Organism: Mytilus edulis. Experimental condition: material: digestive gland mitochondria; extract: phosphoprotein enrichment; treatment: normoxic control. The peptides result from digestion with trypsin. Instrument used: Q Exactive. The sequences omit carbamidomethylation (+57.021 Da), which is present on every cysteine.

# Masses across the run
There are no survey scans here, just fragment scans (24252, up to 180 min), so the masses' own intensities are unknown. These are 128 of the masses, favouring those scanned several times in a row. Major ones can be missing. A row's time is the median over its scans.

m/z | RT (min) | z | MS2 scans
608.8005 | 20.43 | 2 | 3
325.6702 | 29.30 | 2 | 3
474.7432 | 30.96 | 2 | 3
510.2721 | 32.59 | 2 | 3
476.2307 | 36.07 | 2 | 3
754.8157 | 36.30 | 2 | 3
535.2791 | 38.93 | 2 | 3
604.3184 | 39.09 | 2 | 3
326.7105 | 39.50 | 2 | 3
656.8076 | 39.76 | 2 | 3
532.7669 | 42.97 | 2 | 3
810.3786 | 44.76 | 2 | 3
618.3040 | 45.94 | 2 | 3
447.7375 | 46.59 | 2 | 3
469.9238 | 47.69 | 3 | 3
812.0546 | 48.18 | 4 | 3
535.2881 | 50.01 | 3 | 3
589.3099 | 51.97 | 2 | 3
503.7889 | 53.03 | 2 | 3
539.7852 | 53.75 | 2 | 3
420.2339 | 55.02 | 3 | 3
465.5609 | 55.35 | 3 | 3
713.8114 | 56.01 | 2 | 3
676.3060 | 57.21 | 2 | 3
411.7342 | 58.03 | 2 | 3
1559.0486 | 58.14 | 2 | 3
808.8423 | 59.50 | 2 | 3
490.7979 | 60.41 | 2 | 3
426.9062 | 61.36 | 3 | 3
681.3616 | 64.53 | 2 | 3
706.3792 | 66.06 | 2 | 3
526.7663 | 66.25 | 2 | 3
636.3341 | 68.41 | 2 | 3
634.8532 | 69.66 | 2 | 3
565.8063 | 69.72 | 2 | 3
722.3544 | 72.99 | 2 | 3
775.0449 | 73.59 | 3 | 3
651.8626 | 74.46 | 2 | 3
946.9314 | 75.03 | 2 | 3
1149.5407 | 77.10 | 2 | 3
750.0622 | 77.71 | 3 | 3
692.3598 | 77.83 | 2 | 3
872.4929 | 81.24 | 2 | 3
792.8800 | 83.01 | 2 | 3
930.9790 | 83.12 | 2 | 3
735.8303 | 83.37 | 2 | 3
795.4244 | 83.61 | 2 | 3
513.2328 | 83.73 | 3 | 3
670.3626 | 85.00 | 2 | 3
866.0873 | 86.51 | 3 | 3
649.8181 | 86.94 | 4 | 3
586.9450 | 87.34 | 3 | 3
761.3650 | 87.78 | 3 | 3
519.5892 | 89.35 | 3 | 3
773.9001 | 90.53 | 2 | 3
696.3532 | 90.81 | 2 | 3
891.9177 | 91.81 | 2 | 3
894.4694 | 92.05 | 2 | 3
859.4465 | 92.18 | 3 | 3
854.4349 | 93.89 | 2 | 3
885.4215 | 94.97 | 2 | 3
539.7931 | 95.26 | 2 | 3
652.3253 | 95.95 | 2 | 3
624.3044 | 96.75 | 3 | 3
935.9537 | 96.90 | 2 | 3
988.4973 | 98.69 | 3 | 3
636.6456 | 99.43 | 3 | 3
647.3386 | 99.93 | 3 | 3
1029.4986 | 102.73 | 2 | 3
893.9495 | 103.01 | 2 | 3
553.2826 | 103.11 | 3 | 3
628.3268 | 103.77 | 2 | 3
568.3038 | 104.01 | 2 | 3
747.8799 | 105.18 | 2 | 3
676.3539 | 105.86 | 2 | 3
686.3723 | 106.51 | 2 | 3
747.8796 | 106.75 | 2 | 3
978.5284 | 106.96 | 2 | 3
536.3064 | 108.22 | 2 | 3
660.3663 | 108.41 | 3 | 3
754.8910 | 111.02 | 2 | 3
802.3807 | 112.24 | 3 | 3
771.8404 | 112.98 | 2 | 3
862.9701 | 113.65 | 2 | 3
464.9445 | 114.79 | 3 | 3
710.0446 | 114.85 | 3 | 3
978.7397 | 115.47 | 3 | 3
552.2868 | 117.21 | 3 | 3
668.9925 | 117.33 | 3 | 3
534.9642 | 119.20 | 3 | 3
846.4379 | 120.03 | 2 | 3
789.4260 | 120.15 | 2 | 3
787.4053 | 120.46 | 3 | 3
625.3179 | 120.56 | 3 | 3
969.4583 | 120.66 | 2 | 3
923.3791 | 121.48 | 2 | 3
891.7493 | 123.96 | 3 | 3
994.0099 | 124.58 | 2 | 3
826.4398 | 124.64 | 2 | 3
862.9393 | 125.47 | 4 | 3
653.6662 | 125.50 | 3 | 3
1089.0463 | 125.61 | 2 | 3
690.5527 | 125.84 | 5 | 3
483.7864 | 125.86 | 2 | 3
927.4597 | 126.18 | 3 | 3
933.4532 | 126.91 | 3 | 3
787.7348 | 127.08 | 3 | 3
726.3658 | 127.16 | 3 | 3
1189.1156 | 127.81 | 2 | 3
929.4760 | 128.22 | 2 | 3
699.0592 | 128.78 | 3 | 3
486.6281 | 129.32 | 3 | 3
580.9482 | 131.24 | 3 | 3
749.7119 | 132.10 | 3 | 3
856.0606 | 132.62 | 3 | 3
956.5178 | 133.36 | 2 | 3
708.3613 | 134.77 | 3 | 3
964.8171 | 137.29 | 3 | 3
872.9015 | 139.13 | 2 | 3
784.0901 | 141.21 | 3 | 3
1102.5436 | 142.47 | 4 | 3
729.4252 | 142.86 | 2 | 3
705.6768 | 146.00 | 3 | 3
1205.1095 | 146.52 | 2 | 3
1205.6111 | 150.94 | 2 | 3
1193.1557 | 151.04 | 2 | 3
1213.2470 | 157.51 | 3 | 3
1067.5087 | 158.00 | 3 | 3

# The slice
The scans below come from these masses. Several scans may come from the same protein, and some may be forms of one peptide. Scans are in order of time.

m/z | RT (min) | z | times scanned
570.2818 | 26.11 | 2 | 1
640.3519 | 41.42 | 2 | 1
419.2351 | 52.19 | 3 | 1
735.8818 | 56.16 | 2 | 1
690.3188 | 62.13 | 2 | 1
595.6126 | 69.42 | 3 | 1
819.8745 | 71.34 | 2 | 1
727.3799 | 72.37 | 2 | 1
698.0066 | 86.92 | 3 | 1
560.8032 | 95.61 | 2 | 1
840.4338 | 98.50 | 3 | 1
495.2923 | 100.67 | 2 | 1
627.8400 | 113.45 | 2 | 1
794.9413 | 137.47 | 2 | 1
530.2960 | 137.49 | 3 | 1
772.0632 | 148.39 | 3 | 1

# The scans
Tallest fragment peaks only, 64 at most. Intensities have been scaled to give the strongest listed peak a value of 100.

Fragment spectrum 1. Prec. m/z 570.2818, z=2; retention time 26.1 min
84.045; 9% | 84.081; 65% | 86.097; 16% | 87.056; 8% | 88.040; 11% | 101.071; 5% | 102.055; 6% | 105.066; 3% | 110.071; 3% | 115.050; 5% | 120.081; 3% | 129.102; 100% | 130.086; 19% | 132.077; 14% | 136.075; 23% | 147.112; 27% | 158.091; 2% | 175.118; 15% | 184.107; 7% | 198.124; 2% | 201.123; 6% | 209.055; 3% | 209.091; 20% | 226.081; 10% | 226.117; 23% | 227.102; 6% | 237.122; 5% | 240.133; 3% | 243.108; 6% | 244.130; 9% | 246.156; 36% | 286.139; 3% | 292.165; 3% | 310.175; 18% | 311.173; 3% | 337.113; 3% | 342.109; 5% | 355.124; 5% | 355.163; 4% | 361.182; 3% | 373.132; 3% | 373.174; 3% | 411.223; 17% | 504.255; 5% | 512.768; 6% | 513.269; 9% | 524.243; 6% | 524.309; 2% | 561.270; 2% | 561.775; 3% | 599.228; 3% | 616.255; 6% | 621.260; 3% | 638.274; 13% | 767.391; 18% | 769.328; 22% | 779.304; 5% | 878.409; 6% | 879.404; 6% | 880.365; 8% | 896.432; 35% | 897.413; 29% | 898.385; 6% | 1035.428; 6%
Peaks accounted for: 147.112 y1, 310.175 y2, 411.223 y3, 524.309 y4, 767.391 y6, 896.432 y7, 512.768 y8(2+), 244.130 b2, 373.174 b3, 616.255 b5, 129.102 y1-H2O, 130.086 y1-NH3, 292.165 y2-H2O, 879.404 y7-NH3, 504.255 y8-NH3(2+), 226.117 b2-H2O, 227.102 b2-NH3, 355.163 b3-H2O, 599.228 b5-NH3, 88.040 a1, 561.270 p-H2O(2+), 561.775 p-NH3(2+), 355.124 int(EEN-H2O), 373.132 int(EEN), 84.045 immonium E-H2O, 84.081 immonium K-NH3, 86.097 immonium L/I, 87.056 immonium N, 102.055 immonium E, 136.075 immonium Y
Best candidate: DKEENLTYK, 0.99
Protein: Winged helix-turn-helix domain-containing protein (MEDL_20272, A0A8S3RBI2)

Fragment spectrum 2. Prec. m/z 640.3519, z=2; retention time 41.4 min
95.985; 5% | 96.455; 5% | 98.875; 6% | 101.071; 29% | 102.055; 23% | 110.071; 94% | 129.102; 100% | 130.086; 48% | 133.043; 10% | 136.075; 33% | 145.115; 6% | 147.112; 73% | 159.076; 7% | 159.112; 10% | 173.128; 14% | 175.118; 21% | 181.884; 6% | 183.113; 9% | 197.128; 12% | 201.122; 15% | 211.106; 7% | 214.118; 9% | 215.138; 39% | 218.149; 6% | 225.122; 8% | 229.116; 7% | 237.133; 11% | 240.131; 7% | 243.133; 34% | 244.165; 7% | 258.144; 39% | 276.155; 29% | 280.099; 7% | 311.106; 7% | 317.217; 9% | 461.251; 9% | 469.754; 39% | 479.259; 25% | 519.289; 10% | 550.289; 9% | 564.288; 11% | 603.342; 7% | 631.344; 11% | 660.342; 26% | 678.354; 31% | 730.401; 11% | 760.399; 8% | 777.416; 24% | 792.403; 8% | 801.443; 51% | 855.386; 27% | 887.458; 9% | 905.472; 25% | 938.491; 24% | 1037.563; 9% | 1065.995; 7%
Peaks accounted for: 147.112 y1, 276.155 y2, 730.401 y6, 801.443 y7, 938.491 y8, 469.754 y8(2+), 1037.563 y9, 519.289 y9(2+), 243.133 b2, 479.259 b4, 550.289 b5, 678.354 b6, 777.416 b7, 905.472 b8, 129.102 y1-H2O, 130.086 y1-NH3, 258.144 y2-H2O, 225.122 b2-H2O, 461.251 b4-H2O, 660.342 b6-H2O, 760.399 b7-NH3, 887.458 b8-H2O, 102.055 a1, 215.138 a2, 631.344 p-H2O(2+), 201.122 int(VE-CO), 211.106 int(VE-H2O), 229.116 int(VE), 237.133 int(VH), 101.071 immonium Q, 110.071 immonium H
Best candidate: ELVHAQVQVEK, 0.99
Protein: B box-type domain-containing protein (MEDL_58965, A0A8S3UWK2)

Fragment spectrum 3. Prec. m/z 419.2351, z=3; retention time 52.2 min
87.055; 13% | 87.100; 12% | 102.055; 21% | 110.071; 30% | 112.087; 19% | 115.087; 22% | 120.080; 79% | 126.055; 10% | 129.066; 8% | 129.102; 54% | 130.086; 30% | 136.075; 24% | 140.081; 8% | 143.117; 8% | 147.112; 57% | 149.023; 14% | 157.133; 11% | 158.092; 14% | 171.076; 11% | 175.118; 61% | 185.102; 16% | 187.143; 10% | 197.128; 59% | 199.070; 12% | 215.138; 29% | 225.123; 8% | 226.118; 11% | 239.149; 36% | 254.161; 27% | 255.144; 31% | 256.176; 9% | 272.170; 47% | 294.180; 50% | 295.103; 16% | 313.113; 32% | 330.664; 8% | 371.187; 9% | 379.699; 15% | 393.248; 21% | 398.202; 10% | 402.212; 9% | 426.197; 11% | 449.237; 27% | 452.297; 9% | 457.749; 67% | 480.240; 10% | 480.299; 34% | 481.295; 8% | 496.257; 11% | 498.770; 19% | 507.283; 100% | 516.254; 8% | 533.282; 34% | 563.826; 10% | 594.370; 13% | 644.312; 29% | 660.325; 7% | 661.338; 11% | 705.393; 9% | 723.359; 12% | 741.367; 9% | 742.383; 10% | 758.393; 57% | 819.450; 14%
Peaks accounted for: 175.118 y1, 272.170 y2, 533.282 y4, 661.338 y5, 758.393 y6, 379.699 y6(2+), 457.749 y7(2+), 507.283 y8(2+), 563.826 y9(2+), 158.092 y1-NH3, 254.161 y2-H2O, 255.144 y2-NH3, 402.212 y3-NH3, 516.254 y4-NH3, 644.312 y5-NH3, 741.367 y6-NH3, 371.187 y6-NH3(2+), 449.237 y7-NH3(2+), 498.770 y8-NH3(2+), 225.123 b2-H2O, 819.450 b7-H2O, 102.055 a1, 215.138 a2, 226.118 int(PQ), 256.176 int(VR), 496.257 int(RPQN), 87.055 immonium N, 112.087 immonium R-NH3, 120.080 immonium F
Best candidate: ELVRPQNFPR, 0.99
Protein: Winged helix-turn-helix domain-containing protein (MEDL_20272, A0A8S3RBI2)

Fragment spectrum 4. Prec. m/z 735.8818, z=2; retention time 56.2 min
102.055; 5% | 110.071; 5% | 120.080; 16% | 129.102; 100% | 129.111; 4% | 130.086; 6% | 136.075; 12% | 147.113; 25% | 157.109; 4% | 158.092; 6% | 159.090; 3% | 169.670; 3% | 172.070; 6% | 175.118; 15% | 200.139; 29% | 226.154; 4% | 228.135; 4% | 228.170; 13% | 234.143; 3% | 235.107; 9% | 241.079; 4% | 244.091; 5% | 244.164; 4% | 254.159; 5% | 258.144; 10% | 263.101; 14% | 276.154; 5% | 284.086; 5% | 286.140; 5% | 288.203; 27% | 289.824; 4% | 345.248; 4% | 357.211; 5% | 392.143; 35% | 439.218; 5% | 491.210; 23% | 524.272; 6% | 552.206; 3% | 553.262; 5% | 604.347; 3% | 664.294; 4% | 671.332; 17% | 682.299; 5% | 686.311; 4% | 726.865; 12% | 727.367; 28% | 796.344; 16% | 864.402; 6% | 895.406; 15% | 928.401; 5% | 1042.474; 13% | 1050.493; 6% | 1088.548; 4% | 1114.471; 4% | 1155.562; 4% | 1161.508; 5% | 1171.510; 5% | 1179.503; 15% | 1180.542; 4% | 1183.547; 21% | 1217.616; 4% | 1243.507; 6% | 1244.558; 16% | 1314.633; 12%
Peaks accounted for: 175.118 y1, 288.203 y2, 1088.548 y9, 1217.616 y10, 1314.633 y11, 254.159 b2, 1183.547 b10, 157.109 y1-H2O, 158.092 y1-NH3, 129.111 a1, 1155.562 a10, 726.865 p-H2O(2+), 727.367 p-NH3(2+), 102.055 immonium E
Best candidate: RPEINEESVELR, 0.90
Protein: TRPL translocation defect protein 14 (MEDL_8029, A0A8S3Q7R6)

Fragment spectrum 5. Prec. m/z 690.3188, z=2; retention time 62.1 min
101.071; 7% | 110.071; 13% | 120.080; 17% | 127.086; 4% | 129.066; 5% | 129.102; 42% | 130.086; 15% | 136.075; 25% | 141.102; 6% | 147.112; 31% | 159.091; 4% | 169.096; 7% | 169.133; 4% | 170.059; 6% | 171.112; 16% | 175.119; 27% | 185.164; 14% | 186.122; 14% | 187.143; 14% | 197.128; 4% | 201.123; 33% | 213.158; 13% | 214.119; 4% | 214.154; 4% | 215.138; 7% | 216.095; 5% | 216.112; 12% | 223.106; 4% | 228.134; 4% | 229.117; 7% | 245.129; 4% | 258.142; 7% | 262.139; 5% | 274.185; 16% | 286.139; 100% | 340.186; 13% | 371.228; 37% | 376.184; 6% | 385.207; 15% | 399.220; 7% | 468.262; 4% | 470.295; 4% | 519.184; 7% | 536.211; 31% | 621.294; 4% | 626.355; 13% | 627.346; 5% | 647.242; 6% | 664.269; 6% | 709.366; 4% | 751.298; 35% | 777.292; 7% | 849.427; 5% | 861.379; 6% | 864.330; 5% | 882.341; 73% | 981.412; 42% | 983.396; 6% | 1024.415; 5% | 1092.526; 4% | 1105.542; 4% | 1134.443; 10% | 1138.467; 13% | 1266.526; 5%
Peaks accounted for: 147.112 y1, 262.139 y2, 376.184 y3, 536.211 y4, 664.269 y5, 751.298 y6, 882.341 y7, 981.412 y8, 171.112 b2, 286.139 b3, 399.220 b4, 129.102 y1-H2O, 130.086 y1-NH3, 519.184 y4-NH3, 647.242 y5-NH3, 864.330 y7-H2O, 258.142 a3, 371.228 a4, 185.164 int(IV-CO), 201.123 int(DI-CO), 213.158 int(IV), 216.095 int(SQ), 229.117 int(DI), 385.207 int(GDIV), 101.071 immonium Q
Best candidate: LGDIVMSQCNDK, 0.99
Protein: Winged helix-turn-helix domain-containing protein (MEDL_20272, A0A8S3RBI2)

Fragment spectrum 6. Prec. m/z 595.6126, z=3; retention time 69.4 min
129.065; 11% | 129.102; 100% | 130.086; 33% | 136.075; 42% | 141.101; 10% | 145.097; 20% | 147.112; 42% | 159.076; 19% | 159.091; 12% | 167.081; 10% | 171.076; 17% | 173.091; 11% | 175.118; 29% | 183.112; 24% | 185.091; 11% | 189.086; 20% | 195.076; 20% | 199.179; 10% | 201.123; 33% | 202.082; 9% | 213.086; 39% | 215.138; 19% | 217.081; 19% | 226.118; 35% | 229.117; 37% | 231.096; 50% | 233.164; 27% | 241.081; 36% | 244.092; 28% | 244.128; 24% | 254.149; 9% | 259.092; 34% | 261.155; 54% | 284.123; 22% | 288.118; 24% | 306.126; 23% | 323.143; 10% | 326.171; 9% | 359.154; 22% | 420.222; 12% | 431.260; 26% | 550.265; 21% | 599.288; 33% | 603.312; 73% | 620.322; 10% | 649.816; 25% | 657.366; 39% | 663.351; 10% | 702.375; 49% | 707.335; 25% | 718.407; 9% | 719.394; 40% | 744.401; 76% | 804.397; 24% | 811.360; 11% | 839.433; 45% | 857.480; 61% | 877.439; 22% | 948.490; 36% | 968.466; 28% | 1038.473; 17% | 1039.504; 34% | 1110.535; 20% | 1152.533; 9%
Peaks accounted for: 147.112 y1, 261.155 y2, 431.260 y4, 603.312 y6, 702.375 y7, 839.433 y8, 420.222 y8(2+), 968.466 y9, 1039.504 y10, 1110.535 y11, 599.288 y12(2+), 649.816 y13(2+), 707.335 y14(2+), 259.092 b2, 129.102 y1-H2O, 130.086 y1-NH3, 244.128 y2-NH3, 241.081 b2-H2O, 811.360 b16-NH3(2+), 231.096 a2, 359.154 int(SAAE)
Best candidate: EELDTSAAEHVGDGINK, 0.99
Protein: Winged helix-turn-helix domain-containing protein (MEDL_20272, A0A8S3RBI2)

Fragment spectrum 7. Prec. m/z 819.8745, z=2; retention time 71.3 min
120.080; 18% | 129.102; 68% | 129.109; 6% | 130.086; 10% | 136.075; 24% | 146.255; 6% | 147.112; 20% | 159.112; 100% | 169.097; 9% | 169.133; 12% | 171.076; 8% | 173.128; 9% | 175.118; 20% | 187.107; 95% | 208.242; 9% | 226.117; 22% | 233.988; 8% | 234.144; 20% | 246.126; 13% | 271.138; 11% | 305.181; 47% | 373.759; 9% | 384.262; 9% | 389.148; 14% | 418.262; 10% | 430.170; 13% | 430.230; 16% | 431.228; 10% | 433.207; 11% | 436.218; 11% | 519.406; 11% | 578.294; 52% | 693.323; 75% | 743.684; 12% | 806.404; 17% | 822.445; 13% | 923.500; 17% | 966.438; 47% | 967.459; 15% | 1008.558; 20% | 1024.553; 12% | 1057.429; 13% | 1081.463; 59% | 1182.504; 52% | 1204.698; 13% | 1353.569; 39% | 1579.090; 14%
Peaks accounted for: 147.112 y1, 234.144 y2, 305.181 y3, 418.262 y4, 578.294 y5, 693.323 y6, 806.404 y7, 966.438 y8, 1081.463 y9, 1182.504 y10, 1353.569 y12, 187.107 b2, 129.102 y1-H2O, 130.086 y1-NH3, 169.097 b2-H2O, 159.112 a2, 271.138 int(VGN), 389.148 int(DCI)
Best candidate: SVVGNTDCIDCIASK, 0.99
Protein: EGF-like domain-containing protein (MEDL_24698, A0A8S3RV51)

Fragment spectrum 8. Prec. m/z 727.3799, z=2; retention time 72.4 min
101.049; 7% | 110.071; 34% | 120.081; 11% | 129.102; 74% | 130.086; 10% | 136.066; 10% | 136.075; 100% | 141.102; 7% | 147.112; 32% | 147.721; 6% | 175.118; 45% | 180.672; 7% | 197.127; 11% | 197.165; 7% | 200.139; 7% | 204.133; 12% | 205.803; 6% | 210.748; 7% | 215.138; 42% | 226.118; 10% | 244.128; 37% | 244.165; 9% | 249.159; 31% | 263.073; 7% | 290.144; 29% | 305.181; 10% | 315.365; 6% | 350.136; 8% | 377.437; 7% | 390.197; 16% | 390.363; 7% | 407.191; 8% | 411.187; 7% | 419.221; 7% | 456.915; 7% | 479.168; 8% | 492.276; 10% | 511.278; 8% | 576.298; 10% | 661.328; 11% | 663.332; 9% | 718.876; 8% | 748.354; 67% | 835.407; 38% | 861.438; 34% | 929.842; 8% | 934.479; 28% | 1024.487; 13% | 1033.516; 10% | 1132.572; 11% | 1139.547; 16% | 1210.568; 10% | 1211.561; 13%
Peaks accounted for: 147.112 y1, 204.133 y2, 390.197 y4, 576.298 y6, 835.407 y9, 934.479 y10, 244.128 b3, 407.191 b4, 129.102 y1-H2O, 130.086 y1-NH3, 226.118 b3-H2O, 136.075 immonium Y
Best candidate: SGVYLVSATSVGEGK, 0.99
Protein: SLC3A1 (MEDL_23333, A0A8S3RII7)

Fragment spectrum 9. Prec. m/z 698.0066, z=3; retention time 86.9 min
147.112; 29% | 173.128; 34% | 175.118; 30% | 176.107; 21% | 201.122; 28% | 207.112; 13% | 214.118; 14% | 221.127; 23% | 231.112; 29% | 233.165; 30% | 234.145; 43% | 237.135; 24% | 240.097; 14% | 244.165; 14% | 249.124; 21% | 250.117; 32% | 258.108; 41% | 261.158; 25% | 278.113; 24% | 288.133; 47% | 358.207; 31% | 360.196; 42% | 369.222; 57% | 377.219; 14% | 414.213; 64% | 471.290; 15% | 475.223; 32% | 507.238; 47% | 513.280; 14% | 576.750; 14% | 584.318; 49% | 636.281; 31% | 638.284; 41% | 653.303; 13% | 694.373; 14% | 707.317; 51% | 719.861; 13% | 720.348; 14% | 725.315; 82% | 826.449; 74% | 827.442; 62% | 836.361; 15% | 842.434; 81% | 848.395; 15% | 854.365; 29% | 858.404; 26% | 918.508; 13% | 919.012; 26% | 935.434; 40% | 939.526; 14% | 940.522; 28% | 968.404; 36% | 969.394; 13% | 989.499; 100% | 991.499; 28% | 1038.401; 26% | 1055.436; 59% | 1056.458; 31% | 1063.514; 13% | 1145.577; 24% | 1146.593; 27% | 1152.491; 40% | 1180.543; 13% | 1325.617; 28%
Peaks accounted for: 175.118 y1, 360.196 y3, 475.223 y4, 638.284 y5, 725.315 y6, 854.365 y7, 968.404 y8, 1055.436 y9, 1152.491 y10, 576.750 y10(2+), 414.213 b3, 513.280 b4, 584.318 b5, 826.449 b7, 939.526 b8, 707.317 y6-H2O, 836.361 y7-H2O, 1038.401 y9-NH3, 940.522 b8 isotope
Best candidate: LYHVALELPSNESYDNAR via the M+1 peak, 0.99
Protein: Exocyst complex component 5 (MEDL_61984, A0A8S3V1N5)

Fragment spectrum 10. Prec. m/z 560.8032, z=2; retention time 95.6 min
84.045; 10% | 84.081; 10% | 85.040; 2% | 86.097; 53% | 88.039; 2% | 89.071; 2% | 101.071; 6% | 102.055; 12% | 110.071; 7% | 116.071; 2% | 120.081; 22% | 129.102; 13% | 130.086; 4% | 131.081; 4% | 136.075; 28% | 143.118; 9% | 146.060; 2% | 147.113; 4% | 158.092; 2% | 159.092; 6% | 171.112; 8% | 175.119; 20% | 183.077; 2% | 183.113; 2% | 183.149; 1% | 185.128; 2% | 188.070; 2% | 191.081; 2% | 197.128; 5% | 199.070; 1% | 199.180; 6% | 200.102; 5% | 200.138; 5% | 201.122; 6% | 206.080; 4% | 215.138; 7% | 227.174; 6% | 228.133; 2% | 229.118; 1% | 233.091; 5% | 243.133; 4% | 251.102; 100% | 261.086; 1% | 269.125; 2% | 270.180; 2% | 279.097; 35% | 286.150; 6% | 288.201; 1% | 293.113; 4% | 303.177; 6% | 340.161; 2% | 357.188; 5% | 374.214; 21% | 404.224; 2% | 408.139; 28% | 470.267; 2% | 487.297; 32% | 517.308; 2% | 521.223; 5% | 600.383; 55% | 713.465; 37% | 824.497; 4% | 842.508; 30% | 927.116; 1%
Peaks accounted for: 175.119 y1, 303.177 y2, 374.214 y3, 487.297 y4, 600.383 y5, 713.465 y6, 842.508 y7, 279.097 b2, 408.139 b3, 521.223 b4, 158.092 y1-NH3, 286.150 y2-NH3, 357.188 y3-NH3, 470.267 y4-NH3, 824.497 y7-H2O, 261.086 b2-H2O, 88.039 a1, 251.102 a2, 185.128 int(LA), 199.180 int(IL-CO), 200.102 int(AQ), 215.138 int(EI-CO), 227.174 int(IL), 243.133 int(EI), 293.113 int(YE), 84.045 immonium E-H2O, 86.097 immonium L/I, 101.071 immonium Q, 102.055 immonium E, 136.075 immonium Y
Best candidate: DYEILLAQR, 0.99
Protein: TRPL translocation defect protein 14 (MEDL_8029, A0A8S3Q7R6)

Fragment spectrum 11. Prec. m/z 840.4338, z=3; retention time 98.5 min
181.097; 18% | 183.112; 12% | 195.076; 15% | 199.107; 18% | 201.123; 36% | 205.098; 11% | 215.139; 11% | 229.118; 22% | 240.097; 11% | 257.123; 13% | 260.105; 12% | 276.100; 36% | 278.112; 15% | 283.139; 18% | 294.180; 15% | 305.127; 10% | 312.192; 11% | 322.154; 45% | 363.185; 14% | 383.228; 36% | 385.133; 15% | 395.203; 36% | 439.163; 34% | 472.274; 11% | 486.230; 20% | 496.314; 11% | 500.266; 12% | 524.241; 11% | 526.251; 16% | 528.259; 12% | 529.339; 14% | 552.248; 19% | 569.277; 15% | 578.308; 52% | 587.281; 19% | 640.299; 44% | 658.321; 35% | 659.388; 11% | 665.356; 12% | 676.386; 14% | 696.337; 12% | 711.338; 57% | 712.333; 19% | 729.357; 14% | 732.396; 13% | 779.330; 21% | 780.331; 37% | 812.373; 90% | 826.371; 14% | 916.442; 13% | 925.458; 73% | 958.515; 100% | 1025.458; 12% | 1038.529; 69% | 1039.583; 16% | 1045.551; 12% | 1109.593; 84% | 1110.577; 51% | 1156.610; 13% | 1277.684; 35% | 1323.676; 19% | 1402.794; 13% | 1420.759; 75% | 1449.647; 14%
Peaks accounted for: 363.185 y3, 526.251 y4, 640.299 y5, 711.338 y6, 812.373 y7, 925.458 y8, 1038.529 y9, 1109.593 y10, 1420.759 y13, 276.100 b2, 587.281 b5, 658.321 b6, 729.357 b7, 569.277 b5-H2O, 665.356 b7-CH4SO, 712.333 b7-NH3, 826.371 b8-NH3, 181.097 int(PT-H2O), 199.107 int(PT), 215.139 int(TI), 257.123 int(QQ), 278.112 int(NY), 294.180 int(PTI-H2O), 312.192 int(PTI), 383.228 int(PTIA), 496.314 int(PTIAI)
Best candidate: QM[Oxidation]PTIAANQQPTIAIITANYSEK, 0.99
Protein: Winged helix-turn-helix domain-containing protein (MEDL_20272, A0A8S3RBI2)

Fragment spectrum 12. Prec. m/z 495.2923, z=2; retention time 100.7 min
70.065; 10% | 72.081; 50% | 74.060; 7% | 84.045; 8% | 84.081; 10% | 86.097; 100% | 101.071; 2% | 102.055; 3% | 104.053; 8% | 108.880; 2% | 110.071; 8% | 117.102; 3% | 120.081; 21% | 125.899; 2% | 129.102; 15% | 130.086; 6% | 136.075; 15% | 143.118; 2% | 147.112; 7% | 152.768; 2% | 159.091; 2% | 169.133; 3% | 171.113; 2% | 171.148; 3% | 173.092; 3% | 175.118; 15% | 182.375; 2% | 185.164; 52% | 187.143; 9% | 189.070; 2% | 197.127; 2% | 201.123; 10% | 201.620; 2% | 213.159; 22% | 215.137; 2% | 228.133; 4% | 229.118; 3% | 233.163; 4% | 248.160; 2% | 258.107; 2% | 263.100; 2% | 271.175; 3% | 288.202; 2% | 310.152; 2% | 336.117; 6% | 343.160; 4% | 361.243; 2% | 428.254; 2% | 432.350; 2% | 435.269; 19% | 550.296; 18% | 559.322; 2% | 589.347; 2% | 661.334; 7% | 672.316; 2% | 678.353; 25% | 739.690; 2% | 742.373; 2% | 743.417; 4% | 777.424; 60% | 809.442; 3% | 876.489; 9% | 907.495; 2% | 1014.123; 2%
Peaks accounted for: 175.118 y1, 288.202 y2, 435.269 y3, 550.296 y4, 678.353 y5, 777.424 y6, 876.489 y7, 213.159 b2, 271.175 y2-NH3, 185.164 a2, 228.133 int(VQ), 263.100 int(DF), 343.160 int(VQD), 72.081 immonium V, 84.045 immonium Q-NH3, 86.097 immonium L/I, 101.071 immonium Q, 120.081 immonium F
Best candidate: LVVQDFLR, 0.99
Protein: ENTPD5_6 (MEDL_69347, A0A8S3VJL1)

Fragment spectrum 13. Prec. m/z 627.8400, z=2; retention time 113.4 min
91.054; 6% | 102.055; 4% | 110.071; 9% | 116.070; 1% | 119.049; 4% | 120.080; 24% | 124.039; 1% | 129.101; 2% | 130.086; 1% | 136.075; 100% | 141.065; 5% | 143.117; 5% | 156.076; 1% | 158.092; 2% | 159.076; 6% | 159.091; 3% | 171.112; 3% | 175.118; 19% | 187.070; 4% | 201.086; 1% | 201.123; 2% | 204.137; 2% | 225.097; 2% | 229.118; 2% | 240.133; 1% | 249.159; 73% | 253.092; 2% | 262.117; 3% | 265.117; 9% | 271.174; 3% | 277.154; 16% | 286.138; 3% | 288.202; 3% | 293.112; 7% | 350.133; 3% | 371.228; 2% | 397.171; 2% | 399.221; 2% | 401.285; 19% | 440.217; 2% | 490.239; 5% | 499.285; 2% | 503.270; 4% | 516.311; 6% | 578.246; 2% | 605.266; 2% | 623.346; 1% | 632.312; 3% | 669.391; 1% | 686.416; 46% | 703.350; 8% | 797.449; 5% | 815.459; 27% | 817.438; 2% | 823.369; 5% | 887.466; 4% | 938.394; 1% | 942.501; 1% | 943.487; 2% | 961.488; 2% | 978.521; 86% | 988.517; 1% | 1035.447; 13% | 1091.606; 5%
Peaks accounted for: 175.118 y1, 288.202 y2, 401.285 y3, 516.311 y4, 686.416 y6, 815.459 y7, 978.521 y8, 1091.606 y9, 277.154 b2, 440.217 b3, 158.092 y1-NH3, 271.174 y2-NH3, 499.285 y4-NH3, 669.391 y6-NH3, 797.449 y7-H2O, 961.488 y8-NH3, 249.159 a2, 143.117 int(GL-CO), 159.076 int(EG-CO), 171.112 int(GL), 187.070 int(EG), 201.123 int(LD-CO), 229.118 int(LD), 265.117 int(YE-CO), 286.138 int(GLD), 293.112 int(YE), 350.133 int(YEG), 399.221 int(GLDL), 102.055 immonium E, 136.075 immonium Y
Best candidate: YIYEGLDLLR, 0.99
Protein: Winged helix-turn-helix domain-containing protein (MEDL_20272, A0A8S3RBI2)

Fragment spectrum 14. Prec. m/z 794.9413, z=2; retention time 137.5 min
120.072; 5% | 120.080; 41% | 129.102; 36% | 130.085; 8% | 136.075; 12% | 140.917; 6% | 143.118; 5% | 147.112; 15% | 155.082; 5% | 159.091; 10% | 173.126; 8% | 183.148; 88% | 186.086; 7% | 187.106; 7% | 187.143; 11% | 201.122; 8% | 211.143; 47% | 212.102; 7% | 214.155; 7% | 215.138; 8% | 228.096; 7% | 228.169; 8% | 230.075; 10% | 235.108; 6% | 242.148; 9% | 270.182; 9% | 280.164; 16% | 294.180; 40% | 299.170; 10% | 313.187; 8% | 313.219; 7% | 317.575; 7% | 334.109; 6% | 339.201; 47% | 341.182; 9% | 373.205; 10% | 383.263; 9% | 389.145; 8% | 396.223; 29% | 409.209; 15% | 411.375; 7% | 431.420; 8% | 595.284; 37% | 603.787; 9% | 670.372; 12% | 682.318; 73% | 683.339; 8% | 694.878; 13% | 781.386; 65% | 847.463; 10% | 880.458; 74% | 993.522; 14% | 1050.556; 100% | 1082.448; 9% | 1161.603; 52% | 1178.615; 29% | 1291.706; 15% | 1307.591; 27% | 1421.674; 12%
Peaks accounted for: 147.112 y1, 294.180 y2, 409.209 y3, 595.284 y4, 682.318 y5, 781.386 y6, 880.458 y7, 1050.556 y9, 1178.615 y10, 1291.706 y11, 694.878 y12(2+), 201.122 b2, 129.102 y1-H2O, 130.085 y1-NH3, 280.164 b3-H2O, 173.126 a2, 270.182 a3, 183.148 int(PL-CO), 186.086 int(QG), 187.106 int(VS), 211.143 int(PL), 214.155 int(LQ-CO), 242.148 int(LQ), 299.170 int(LQG), 339.201 int(PLQ), 389.145 int(SWD), 396.223 int(PLQG), 120.080 immonium F, 159.091 immonium W
Best candidate: LSPLQGIVVSWDFK, 0.99
Protein: SLC3A1 (MEDL_23333, A0A8S3RII7)

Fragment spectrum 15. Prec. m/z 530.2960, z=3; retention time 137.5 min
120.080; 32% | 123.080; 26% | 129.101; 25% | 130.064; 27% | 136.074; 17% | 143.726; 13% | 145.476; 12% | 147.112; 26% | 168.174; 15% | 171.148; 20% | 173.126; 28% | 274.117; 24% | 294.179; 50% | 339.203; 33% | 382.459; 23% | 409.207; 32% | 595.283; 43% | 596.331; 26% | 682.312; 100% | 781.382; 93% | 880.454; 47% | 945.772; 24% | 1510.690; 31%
Same neutral mass as scan 14, in a different charge state and at about the same time. The peaks in common include that scan's y1, y2, y3, y4, y5, y6 and y7.
Peaks accounted for: 147.112 y1, 294.179 y2, 409.207 y3, 595.283 y4, 682.312 y5, 781.382 y6, 880.454 y7, 596.331 b6, 129.101 y1-H2O, 173.126 a2, 274.117 int(SW), 339.203 int(PLQ), 120.080 immonium F
Best candidate: LSPLQGIVVSWDFK, 0.99
Protein: SLC3A1 (MEDL_23333, A0A8S3RII7)

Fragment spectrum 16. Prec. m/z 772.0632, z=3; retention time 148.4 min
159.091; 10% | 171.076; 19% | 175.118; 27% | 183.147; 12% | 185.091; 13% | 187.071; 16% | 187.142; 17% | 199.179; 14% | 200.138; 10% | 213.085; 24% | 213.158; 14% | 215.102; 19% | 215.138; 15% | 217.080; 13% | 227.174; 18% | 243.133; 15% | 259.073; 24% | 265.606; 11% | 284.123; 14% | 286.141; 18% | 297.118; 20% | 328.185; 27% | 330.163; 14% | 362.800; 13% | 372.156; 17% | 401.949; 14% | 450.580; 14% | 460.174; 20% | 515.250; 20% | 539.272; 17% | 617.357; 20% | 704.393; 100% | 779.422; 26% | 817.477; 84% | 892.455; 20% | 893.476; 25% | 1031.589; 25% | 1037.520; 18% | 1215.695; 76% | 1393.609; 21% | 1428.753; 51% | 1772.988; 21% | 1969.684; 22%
Peaks accounted for: -
Best candidate: unknown

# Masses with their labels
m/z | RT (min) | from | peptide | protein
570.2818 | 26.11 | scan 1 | DKEENLTYK | Winged helix-turn-helix domain-containing protein (A0A8S3RBI2)
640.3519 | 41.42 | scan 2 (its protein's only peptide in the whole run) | ELVHAQVQVEK | B box-type domain-containing protein (A0A8S3UWK2) (rests on one peptide)
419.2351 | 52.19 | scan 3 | ELVRPQNFPR | Winged helix-turn-helix domain-containing protein (A0A8S3RBI2)
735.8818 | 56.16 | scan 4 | RPEINEESVELR | TRPL translocation defect protein 14 (A0A8S3Q7R6)
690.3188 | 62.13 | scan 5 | LGDIVMSQCNDK | Winged helix-turn-helix domain-containing protein (A0A8S3RBI2)
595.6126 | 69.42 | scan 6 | EELDTSAAEHVGDGINK | Winged helix-turn-helix domain-containing protein (A0A8S3RBI2)
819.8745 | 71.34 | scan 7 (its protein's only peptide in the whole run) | SVVGNTDCIDCIASK | EGF-like domain-containing protein (A0A8S3RV51) (rests on one peptide)
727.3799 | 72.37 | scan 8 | SGVYLVSATSVGEGK | SLC3A1 (A0A8S3RII7)
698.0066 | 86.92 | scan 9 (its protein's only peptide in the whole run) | LYHVALELPSNESYDNAR via the M+1 peak | Exocyst complex component 5 (A0A8S3V1N5) (rests on one peptide)
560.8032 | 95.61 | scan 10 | DYEILLAQR | TRPL translocation defect protein 14 (A0A8S3Q7R6)
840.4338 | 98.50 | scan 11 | QM[Oxidation]PTIAANQQPTIAIITANYSEK | Winged helix-turn-helix domain-containing protein (A0A8S3RBI2)
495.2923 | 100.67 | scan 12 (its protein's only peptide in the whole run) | LVVQDFLR | ENTPD5_6 (A0A8S3VJL1) (rests on one peptide)
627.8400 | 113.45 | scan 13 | YIYEGLDLLR | Winged helix-turn-helix domain-containing protein (A0A8S3RBI2)
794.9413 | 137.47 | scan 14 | LSPLQGIVVSWDFK | SLC3A1 (A0A8S3RII7)
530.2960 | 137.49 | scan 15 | LSPLQGIVVSWDFK | SLC3A1 (A0A8S3RII7)
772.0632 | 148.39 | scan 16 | not assigned | -

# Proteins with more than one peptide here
- Scans 1, 3, 5, 6, 11 and 13: 6 peptides of Winged helix-turn-helix domain-containing protein (MEDL_20272, A0A8S3RBI2). These scans cover residues 67-83, 169-178, 303-325, 416-427, 440-448 and 482-491 of its 635 residues.
- Scans 4 and 10: 2 peptides of TRPL translocation defect protein 14 (MEDL_8029, A0A8S3Q7R6). These scans cover residues 306-317 and 324-332 of its 426 residues.
- Scans 8, 14 and 15: 2 peptides of SLC3A1 (MEDL_23333, A0A8S3RII7). These scans cover residues 4-18 and 606-619 of its 623 residues.